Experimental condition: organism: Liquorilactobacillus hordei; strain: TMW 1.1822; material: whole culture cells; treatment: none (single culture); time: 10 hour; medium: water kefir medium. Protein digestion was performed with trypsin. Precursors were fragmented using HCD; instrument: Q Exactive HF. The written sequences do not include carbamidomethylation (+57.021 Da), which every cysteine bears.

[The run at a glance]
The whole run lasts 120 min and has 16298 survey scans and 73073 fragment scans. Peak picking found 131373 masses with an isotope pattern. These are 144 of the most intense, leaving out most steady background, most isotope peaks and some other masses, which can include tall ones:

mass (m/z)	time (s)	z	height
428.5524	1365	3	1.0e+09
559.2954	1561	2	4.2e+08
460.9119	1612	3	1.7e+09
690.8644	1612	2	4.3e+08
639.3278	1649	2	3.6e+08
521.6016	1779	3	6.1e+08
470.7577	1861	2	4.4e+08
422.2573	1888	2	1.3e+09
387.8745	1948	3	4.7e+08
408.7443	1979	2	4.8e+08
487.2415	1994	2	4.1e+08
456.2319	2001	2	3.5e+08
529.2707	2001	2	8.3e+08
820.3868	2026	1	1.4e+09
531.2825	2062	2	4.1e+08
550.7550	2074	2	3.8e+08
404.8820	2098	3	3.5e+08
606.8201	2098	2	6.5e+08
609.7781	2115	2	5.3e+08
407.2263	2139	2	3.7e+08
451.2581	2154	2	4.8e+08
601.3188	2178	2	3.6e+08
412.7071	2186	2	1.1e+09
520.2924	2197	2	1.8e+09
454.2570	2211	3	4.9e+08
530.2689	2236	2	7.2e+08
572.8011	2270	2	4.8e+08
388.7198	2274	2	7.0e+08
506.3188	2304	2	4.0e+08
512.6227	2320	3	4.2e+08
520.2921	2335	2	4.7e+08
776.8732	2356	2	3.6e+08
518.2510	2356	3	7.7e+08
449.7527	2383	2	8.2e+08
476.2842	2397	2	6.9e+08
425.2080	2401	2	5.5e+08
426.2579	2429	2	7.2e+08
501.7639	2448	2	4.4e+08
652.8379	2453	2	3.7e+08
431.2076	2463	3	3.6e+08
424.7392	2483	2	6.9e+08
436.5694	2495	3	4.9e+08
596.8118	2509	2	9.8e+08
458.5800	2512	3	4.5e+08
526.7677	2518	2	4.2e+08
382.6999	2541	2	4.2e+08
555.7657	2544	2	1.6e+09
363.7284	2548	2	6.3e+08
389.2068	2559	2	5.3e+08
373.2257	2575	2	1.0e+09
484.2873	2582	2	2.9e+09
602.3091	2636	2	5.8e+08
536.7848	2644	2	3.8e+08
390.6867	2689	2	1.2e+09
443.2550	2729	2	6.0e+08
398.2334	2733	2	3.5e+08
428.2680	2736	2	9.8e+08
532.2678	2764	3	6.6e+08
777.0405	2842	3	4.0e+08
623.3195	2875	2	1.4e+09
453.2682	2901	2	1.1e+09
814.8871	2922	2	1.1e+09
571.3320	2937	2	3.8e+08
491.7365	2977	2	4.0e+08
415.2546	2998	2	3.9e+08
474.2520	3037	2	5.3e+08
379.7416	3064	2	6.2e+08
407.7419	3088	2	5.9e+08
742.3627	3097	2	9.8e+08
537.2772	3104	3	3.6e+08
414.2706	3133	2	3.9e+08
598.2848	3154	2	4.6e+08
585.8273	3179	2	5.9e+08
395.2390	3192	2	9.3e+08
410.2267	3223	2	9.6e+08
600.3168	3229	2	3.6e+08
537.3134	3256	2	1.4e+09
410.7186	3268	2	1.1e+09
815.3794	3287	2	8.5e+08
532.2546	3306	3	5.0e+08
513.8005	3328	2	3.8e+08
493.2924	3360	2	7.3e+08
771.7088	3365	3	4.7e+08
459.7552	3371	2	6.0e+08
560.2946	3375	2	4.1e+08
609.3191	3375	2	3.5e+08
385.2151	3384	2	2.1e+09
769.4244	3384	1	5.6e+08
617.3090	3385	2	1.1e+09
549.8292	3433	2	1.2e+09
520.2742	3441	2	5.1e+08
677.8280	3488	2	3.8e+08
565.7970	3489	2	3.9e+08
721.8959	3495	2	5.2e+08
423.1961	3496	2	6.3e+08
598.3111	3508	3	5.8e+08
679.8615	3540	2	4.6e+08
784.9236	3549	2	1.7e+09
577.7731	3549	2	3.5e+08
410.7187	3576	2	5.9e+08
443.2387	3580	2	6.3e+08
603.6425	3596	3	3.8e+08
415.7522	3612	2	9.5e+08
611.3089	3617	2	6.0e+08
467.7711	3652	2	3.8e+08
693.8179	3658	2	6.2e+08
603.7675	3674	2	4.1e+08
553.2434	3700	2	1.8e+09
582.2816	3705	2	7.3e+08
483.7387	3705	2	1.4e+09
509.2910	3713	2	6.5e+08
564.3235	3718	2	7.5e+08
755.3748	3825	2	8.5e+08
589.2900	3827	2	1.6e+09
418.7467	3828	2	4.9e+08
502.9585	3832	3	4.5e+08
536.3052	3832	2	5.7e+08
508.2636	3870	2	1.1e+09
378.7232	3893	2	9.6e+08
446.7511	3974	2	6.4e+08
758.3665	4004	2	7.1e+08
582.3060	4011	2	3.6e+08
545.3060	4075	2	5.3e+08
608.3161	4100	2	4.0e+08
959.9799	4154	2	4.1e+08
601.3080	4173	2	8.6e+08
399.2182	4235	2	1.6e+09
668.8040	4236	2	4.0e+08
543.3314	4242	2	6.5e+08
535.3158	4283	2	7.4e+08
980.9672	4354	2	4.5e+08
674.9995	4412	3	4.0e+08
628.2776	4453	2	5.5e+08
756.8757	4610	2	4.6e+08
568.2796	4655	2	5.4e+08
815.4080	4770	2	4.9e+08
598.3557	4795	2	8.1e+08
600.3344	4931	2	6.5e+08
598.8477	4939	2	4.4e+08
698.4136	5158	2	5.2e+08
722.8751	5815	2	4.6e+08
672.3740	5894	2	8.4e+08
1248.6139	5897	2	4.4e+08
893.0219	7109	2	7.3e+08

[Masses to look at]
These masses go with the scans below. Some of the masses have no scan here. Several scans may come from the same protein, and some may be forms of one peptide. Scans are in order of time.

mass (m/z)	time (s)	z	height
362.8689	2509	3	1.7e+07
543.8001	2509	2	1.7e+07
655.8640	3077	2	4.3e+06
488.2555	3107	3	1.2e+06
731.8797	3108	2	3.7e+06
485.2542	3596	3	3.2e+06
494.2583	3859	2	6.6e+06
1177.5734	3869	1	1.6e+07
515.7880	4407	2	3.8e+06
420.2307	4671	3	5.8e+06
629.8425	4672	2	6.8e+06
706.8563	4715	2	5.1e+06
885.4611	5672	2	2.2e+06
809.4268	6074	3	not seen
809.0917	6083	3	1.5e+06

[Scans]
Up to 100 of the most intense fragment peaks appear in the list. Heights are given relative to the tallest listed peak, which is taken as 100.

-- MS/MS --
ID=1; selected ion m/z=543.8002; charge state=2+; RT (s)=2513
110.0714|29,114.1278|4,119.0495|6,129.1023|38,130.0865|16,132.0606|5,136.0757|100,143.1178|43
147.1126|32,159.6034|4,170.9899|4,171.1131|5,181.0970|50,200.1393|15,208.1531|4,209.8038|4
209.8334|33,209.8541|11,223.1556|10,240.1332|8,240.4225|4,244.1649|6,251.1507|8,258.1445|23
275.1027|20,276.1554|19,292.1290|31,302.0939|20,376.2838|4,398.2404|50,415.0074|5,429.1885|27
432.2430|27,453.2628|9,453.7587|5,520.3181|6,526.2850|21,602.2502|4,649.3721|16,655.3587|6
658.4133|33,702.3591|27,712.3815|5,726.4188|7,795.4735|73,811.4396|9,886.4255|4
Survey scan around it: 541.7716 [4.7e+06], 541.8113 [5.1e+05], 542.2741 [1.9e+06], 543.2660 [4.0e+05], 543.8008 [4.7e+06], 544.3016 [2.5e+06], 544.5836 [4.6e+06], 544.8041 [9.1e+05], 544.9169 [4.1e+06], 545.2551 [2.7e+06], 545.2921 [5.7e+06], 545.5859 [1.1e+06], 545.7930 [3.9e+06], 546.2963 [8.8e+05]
Annotation: y1+ (147.1126), y2+ (276.1554), y4+ (432.2430), y6+ (658.4133), y7+ (795.4735), y7++ (398.2404), b2+ (292.1290), b3+ (429.1885), b5+ (655.3587), b6+ (712.3815), b7+ (811.4396), y1-H2O+ (129.1023), y1-NH3+ (130.0865), y2-H2O+ (258.1445), y8-H2O++ (453.2628), y8-NH3++ (453.7587), b2-NH3+ (275.1027), LG-CO internal (143.1178), LG internal (171.1131), HI-CO internal (223.1556), HI internal (251.1507), H immonium (110.0714), Y immonium (136.0757)
ID: YQHILGVEK [very strong]
Source protein: bis(5'-nucleosyl)-tetraphosphatase (symmetrical) (BSQ49_07855, A0A3S6QV75, Liquorilactobacillus hordei)

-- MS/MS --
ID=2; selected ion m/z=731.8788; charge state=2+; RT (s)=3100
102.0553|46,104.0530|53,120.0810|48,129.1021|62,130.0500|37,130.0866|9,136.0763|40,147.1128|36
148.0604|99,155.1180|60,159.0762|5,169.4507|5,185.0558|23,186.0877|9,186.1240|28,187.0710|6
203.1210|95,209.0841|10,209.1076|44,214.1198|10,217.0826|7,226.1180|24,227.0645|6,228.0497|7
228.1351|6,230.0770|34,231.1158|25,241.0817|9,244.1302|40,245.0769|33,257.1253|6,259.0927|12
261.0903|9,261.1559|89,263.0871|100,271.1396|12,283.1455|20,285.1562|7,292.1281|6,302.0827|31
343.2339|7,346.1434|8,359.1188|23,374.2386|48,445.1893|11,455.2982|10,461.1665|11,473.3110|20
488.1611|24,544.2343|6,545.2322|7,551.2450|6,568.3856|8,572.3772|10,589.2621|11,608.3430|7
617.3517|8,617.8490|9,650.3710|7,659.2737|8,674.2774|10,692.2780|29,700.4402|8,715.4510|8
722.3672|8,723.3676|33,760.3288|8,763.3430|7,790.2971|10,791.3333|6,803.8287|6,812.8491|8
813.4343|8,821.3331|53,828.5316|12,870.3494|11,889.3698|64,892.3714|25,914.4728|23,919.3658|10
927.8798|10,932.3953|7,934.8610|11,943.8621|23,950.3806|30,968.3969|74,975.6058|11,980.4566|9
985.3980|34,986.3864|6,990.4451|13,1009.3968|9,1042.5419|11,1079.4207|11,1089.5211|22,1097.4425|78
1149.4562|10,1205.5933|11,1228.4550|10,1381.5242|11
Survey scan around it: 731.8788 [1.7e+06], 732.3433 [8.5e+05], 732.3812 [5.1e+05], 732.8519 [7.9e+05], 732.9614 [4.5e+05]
Annotation: y1+ (147.1128), y2+ (261.1559), y3+ (374.2386), y4+ (473.3110), y5+ (572.3772), y6+ (700.4402), y7+ (828.5316), y8+ (975.6058), y10++ (617.3517), b2+ (230.0770), b3+ (359.1188), b4+ (488.1611), b8+ (990.4451), b9+ (1089.5211), y1-H2O+ (129.1021), y1-NH3+ (130.0866), y2-NH3+ (244.1302), y4-H2O+ (455.2982), y10-H2O++ (608.3430), precursor-NH3++ (723.3676), E immonium (102.0553), F immonium (120.0810), y10++ isotope (617.8490)
ID: NDEEFKQVVINK [very strong]
Source protein: bis(5'-nucleosyl)-tetraphosphatase (symmetrical) (BSQ49_07855, A0A3S6QV75, Liquorilactobacillus hordei)

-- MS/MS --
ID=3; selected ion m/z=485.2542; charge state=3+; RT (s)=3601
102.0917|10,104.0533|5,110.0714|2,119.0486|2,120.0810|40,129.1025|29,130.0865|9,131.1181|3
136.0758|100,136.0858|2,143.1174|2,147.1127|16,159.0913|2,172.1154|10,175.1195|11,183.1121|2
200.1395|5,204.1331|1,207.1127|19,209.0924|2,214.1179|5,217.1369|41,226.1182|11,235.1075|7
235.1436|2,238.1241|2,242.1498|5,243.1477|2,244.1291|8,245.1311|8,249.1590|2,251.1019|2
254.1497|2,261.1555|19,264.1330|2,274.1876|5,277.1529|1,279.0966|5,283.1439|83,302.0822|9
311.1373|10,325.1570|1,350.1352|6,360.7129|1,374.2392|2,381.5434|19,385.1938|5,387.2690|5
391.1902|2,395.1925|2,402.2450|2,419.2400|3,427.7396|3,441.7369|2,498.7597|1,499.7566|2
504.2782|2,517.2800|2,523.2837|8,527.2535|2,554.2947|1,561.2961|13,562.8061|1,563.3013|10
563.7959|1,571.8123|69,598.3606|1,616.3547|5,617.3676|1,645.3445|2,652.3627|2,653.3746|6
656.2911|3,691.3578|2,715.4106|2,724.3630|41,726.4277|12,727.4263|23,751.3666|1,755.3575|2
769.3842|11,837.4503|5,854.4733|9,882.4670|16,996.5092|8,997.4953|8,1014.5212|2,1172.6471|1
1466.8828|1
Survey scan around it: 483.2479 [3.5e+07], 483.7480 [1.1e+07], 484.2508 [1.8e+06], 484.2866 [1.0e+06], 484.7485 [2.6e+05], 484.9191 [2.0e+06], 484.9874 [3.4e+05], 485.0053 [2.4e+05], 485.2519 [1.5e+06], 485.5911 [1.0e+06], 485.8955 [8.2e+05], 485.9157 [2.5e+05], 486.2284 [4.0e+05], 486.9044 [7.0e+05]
Annotation: y1+ (147.1127), y2+ (261.1555), y3+ (374.2392), y9++ (523.2837), y10++ (571.8123), y10+++ (381.5434), y11++ (645.3445), b2+ (311.1373), y1-H2O+ (129.1025), y1-NH3+ (130.0865), y2-NH3+ (244.1291), y5-H2O+ (598.3606), y10-H2O++ (562.8061), y10-NH3++ (563.3013), a2+ (283.1439), PGTRD internal (527.2535), F immonium (120.0810), Y immonium (136.0758)
ID: YFPGTRDELLNK as its M+1 isotope [very strong]
Source protein: bis(5'-nucleosyl)-tetraphosphatase (symmetrical) (BSQ49_07855, A0A3S6QV75, Liquorilactobacillus hordei)

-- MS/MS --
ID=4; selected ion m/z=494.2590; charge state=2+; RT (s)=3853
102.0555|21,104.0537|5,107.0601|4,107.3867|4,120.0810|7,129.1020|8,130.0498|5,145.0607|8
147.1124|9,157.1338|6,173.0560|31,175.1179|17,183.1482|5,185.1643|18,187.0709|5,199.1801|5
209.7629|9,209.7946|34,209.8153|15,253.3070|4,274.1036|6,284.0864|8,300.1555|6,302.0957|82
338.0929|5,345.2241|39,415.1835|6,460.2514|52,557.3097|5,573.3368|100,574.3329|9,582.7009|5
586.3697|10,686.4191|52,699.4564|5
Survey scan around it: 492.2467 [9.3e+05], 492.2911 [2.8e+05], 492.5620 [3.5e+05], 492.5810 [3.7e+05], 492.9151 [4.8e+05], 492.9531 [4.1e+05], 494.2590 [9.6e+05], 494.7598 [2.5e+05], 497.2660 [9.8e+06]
Annotation: y1+ (175.1179), y3+ (345.2241), y4+ (460.2514), y5+ (573.3368), y6+ (686.4191), b2+ (173.0560), b3+ (302.0957), b4+ (415.1835), b3-H2O+ (284.0864), a2+ (145.0607), a3+ (274.1036), GE internal (187.0709), GEI internal (300.1555), E immonium (102.0555)
ID: DGEILDAVR [very strong]
Source protein: bis(5'-nucleosyl)-tetraphosphatase (symmetrical) (BSQ49_07855, A0A3S6QV75, Liquorilactobacillus hordei)

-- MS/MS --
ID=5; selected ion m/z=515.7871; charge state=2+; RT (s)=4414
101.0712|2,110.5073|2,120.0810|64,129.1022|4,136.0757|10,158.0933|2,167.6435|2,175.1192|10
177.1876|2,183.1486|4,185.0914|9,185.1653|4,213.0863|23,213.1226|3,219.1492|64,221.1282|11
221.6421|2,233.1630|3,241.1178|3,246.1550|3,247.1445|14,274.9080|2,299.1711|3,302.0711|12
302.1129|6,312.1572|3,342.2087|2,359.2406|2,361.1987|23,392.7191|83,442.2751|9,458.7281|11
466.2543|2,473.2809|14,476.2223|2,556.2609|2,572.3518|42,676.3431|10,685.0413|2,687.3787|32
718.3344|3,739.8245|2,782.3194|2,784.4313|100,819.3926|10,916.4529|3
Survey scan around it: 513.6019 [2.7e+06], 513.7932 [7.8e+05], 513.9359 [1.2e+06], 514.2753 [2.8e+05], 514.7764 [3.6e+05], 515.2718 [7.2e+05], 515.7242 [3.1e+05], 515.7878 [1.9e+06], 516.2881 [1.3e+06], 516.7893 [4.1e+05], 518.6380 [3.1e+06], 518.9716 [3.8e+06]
Annotation: y1+ (175.1192), y2+ (246.1550), y3+ (359.2406), y4+ (473.2809), y5+ (572.3518), y6+ (687.3787), y7+ (784.4313), y7++ (392.7191), y8++ (466.2543), b2+ (247.1445), y1-NH3+ (158.0933), a2+ (219.1492), PD-CO internal (185.0914), PD internal (213.0863), NIA internal (299.1711), PDV internal (312.1572), F immonium (120.0810)
ID: VFPDVNIAR [very strong]
Source protein: bis(5'-nucleosyl)-tetraphosphatase (symmetrical) (BSQ49_07855, A0A3S6QV75, Liquorilactobacillus hordei)

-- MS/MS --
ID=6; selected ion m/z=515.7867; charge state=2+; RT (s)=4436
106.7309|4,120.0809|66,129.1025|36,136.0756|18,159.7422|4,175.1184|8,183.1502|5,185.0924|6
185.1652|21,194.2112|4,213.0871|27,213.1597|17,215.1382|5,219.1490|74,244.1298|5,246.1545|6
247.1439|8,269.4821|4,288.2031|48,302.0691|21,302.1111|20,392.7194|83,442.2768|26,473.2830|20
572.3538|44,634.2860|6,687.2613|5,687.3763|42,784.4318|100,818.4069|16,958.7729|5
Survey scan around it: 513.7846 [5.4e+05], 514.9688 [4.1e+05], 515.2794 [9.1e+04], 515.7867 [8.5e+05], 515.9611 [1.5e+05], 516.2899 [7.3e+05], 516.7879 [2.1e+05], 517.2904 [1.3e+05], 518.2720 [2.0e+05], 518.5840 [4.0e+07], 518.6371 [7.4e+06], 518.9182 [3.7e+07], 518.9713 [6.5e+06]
Same precursor as scan 5 and at about the same time. The peaks in common include that scan's b2+, y1+, y2+, y4+, y5+, y6+, y7+ and y7++.
Annotation: y1+ (175.1184), y2+ (246.1545), y4+ (473.2830), y5+ (572.3538), y6+ (687.3763), y7+ (784.4318), y7++ (392.7194), b2+ (247.1439), a2+ (219.1490), PD-CO internal (185.0924), PD internal (213.0871), F immonium (120.0809)
ID: VFPDVNIAR [very strong]
Source protein: bis(5'-nucleosyl)-tetraphosphatase (symmetrical) (BSQ49_07855, A0A3S6QV75, Liquorilactobacillus hordei)

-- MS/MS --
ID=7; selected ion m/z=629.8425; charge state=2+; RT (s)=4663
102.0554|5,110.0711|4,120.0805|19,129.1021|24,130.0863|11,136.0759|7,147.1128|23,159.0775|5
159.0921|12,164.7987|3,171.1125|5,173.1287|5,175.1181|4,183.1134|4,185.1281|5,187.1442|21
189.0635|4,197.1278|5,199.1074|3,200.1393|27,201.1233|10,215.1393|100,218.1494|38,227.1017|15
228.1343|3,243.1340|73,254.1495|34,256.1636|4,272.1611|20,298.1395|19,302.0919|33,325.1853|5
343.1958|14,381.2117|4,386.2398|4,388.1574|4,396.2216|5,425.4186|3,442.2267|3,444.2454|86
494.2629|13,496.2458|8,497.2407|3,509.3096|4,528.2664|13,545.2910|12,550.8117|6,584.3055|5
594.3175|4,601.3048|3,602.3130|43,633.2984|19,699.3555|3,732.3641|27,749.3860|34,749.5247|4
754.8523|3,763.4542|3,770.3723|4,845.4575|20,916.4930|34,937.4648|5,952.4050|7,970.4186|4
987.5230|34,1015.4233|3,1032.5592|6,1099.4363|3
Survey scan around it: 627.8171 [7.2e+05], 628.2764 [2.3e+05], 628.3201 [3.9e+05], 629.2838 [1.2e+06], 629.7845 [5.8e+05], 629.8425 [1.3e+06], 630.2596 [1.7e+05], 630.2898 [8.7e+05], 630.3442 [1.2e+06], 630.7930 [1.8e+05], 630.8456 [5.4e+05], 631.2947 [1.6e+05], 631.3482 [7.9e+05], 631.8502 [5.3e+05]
Annotation: y1+ (147.1128), y2+ (218.1494), y3+ (381.2117), y4+ (496.2458), y5+ (633.2984), y6+ (732.3641), y7+ (845.4575), y8+ (916.4930), y9+ (987.5230), y9++ (494.2629), y10++ (550.8117), y11++ (594.3175), b2+ (159.0775), b3+ (272.1611), b4+ (343.1958), b8+ (763.4542), y1-H2O+ (129.1021), y1-NH3+ (130.0863), y2-H2O+ (200.1393), y2-NH3+ (201.1233), b3-H2O+ (254.1495), b4-H2O+ (325.1853), b5-H2O+ (396.2216), b6-H2O+ (509.3096), IAA internal (256.1636), H immonium (110.0711), Y immonium (136.0759)
ID: ASIAALVHDYAK [very strong]
Source protein: bis(5'-nucleosyl)-tetraphosphatase (symmetrical) (BSQ49_07855, A0A3S6QV75, Liquorilactobacillus hordei)

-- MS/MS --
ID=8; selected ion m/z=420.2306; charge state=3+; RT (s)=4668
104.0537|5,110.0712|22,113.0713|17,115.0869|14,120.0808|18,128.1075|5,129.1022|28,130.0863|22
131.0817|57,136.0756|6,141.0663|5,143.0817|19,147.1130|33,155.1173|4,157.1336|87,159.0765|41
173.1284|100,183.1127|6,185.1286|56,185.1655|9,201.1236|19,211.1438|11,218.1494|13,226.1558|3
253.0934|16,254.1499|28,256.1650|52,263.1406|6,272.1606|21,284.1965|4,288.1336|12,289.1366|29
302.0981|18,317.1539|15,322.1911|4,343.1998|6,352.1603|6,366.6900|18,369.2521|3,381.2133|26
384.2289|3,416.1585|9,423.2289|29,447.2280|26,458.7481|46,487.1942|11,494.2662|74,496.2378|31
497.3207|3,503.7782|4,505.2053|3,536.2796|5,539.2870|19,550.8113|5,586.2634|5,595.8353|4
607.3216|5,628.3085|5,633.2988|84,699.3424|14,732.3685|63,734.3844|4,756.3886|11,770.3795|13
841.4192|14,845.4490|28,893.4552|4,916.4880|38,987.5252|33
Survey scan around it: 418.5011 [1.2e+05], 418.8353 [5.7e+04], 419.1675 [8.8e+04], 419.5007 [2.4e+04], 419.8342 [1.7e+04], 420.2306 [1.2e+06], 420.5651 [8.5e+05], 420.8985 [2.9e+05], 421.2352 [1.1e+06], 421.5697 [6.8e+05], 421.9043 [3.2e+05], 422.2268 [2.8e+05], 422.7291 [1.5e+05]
Same neutral mass as scan 7, in a different charge state and at about the same time. Recurring here: that scan's y4+, y5+, y6+, y7+, y8+, y9+, y9++ and y10++.
Annotation: y1+ (147.1130), y2+ (218.1494), y3+ (381.2133), y4+ (496.2378), y5+ (633.2988), y5++ (317.1539), y6+ (732.3685), y6++ (366.6900), y7+ (845.4490), y7++ (423.2289), y8+ (916.4880), y8++ (458.7481), y9+ (987.5252), y9++ (494.2662), y10++ (550.8113), b2+ (159.0765), b3+ (272.1606), b4+ (343.1998), y1-H2O+ (129.1022), y1-NH3+ (130.0863), y2-NH3+ (201.1236), b2-H2O+ (141.0663), b3-H2O+ (254.1499), a2+ (131.0817), AA-CO internal (115.0869), AA internal (143.0817), IA-CO internal (157.1336), IA internal (185.1286), HD internal (253.0934), IAA internal (256.1650), ALV internal (284.1965), VHD internal (352.1603), IAAL internal (369.2521), HDY internal (416.1585), HDYA internal (487.1942), H immonium (110.0712), Y immonium (136.0756)
ID: ASIAALVHDYAK [very strong]
Source protein: bis(5'-nucleosyl)-tetraphosphatase (symmetrical) (BSQ49_07855, A0A3S6QV75, Liquorilactobacillus hordei)

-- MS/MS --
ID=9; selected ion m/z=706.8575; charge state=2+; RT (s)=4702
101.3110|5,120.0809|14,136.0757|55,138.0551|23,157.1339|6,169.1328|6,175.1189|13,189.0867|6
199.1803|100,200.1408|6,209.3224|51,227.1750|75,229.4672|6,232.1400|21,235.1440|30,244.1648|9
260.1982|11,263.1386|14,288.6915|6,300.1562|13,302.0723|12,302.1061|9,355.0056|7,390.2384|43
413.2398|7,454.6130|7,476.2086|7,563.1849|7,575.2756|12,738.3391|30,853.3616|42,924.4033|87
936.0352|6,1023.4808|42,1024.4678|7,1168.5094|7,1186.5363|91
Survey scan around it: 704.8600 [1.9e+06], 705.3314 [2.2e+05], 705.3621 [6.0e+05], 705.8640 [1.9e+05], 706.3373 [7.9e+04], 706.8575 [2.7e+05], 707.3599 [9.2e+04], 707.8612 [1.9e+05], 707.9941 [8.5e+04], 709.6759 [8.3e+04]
Annotation: y1+ (175.1189), y2+ (232.1400), y4+ (476.2086), y5+ (575.2756), y6+ (738.3391), y7+ (853.3616), y8+ (924.4033), y9+ (1023.4808), y10+ (1186.5363), b2+ (227.1750), b3+ (390.2384), a2+ (199.1803), YV-CO internal (235.1440), YV internal (263.1386), Y immonium (136.0757)
ID: IIYVADYVEDGR [very strong]
Source protein: bis(5'-nucleosyl)-tetraphosphatase (symmetrical) (BSQ49_07855, A0A3S6QV75, Liquorilactobacillus hordei)

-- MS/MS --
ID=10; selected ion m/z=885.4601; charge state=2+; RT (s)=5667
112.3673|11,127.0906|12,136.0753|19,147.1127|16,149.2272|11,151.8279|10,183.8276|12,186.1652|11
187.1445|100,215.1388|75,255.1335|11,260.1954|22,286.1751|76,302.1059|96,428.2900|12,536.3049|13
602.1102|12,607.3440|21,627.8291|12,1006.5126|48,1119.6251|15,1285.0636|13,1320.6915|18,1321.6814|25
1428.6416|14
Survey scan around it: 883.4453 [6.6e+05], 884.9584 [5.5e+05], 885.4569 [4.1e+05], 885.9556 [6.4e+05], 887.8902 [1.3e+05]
Annotation: y1+ (147.1127), y2+ (260.1954), y4+ (536.3049), y5+ (607.3440), y9+ (1006.5126), y10+ (1119.6251), y12+ (1320.6915), b2+ (215.1388), b3+ (286.1751), a2+ (187.1445), Y immonium (136.0753)
ID: TLAYSNLNDAVAFEIK as its M+1 isotope [very strong]
Source protein: bis(5'-nucleosyl)-tetraphosphatase (symmetrical) (BSQ49_07855, A0A3S6QV75, Liquorilactobacillus hordei)

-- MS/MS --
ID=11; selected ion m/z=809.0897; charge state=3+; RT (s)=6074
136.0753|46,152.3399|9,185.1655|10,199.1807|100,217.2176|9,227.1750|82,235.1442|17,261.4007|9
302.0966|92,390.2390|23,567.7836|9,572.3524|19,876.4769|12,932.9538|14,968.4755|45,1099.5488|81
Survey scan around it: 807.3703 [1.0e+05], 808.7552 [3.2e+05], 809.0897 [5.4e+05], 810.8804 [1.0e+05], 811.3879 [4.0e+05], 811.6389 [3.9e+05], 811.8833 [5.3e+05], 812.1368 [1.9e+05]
Annotation: y5+ (572.3524), y16++ (932.9538), y17++ (968.4755), y19++ (1099.5488), b2+ (227.1750), b3+ (390.2390), a2+ (199.1807), EDG internal (302.0966), Y immonium (136.0753)
ID: IIYVADYVEDGRVFPDVNIAR as its M+1 isotope [strong]
Source protein: bis(5'-nucleosyl)-tetraphosphatase (symmetrical) (BSQ49_07855, A0A3S6QV75, Liquorilactobacillus hordei)

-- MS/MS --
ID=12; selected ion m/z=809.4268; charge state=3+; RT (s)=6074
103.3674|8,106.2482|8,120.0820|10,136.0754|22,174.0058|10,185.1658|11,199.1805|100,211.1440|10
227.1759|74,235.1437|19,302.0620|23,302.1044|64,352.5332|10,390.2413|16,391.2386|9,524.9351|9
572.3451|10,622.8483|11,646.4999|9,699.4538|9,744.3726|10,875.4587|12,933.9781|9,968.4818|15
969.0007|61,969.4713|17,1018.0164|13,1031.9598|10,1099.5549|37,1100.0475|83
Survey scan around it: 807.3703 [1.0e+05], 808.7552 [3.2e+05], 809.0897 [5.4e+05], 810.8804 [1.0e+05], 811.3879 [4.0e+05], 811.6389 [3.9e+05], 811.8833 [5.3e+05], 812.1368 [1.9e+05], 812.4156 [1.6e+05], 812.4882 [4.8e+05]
Annotation: y5+ (572.3451), y13++ (744.3726), y15++ (875.4587), y17++ (968.4818), y18++ (1018.0164), y19++ (1099.5549), b2+ (227.1759), b3+ (390.2413), a2+ (199.1805), F immonium (120.0820), Y immonium (136.0754), y19++ isotope (1100.0475)
ID: IIYVADYVEDGRVFPDVNIAR as its M+2 isotope [strong]
Source protein: bis(5'-nucleosyl)-tetraphosphatase (symmetrical) (BSQ49_07855, A0A3S6QV75, Liquorilactobacillus hordei)

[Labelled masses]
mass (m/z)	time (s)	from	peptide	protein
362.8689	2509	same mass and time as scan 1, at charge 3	YQHILGVEK	bis(5'-nucleosyl)-tetraphosphatase (symmetrical) (A0A3S6QV75)
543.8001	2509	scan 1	YQHILGVEK	bis(5'-nucleosyl)-tetraphosphatase (symmetrical) (A0A3S6QV75)
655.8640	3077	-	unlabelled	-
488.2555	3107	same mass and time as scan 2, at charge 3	NDEEFKQVVINK	bis(5'-nucleosyl)-tetraphosphatase (symmetrical) (A0A3S6QV75)
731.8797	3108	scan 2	NDEEFKQVVINK	bis(5'-nucleosyl)-tetraphosphatase (symmetrical) (A0A3S6QV75)
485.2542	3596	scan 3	YFPGTRDELLNK as its M+1 isotope	bis(5'-nucleosyl)-tetraphosphatase (symmetrical) (A0A3S6QV75)
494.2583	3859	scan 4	DGEILDAVR	bis(5'-nucleosyl)-tetraphosphatase (symmetrical) (A0A3S6QV75)
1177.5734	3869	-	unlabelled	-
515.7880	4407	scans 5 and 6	VFPDVNIAR	bis(5'-nucleosyl)-tetraphosphatase (symmetrical) (A0A3S6QV75)
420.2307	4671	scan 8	ASIAALVHDYAK	bis(5'-nucleosyl)-tetraphosphatase (symmetrical) (A0A3S6QV75)
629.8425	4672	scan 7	ASIAALVHDYAK	bis(5'-nucleosyl)-tetraphosphatase (symmetrical) (A0A3S6QV75)
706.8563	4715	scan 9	IIYVADYVEDGR	bis(5'-nucleosyl)-tetraphosphatase (symmetrical) (A0A3S6QV75)
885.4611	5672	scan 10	TLAYSNLNDAVAFEIK as its M+1 isotope	bis(5'-nucleosyl)-tetraphosphatase (symmetrical) (A0A3S6QV75)
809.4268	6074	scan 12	IIYVADYVEDGRVFPDVNIAR as its M+2 isotope	bis(5'-nucleosyl)-tetraphosphatase (symmetrical) (A0A3S6QV75)
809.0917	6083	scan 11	IIYVADYVEDGRVFPDVNIAR as its M+1 isotope	bis(5'-nucleosyl)-tetraphosphatase (symmetrical) (A0A3S6QV75)

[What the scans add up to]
- Scans 1, 2, 3, 4, 5, 6, 7, 8, 9, 10, 11 and 12: 9 peptides of bis(5'-nucleosyl)-tetraphosphatase (symmetrical) (BSQ49_07855, A0A3S6QV75, Liquorilactobacillus hordei). These scans cover residues 9-20, 30-38, 54-65, 68-79, 110-118 and 133-169 of its 196 residues.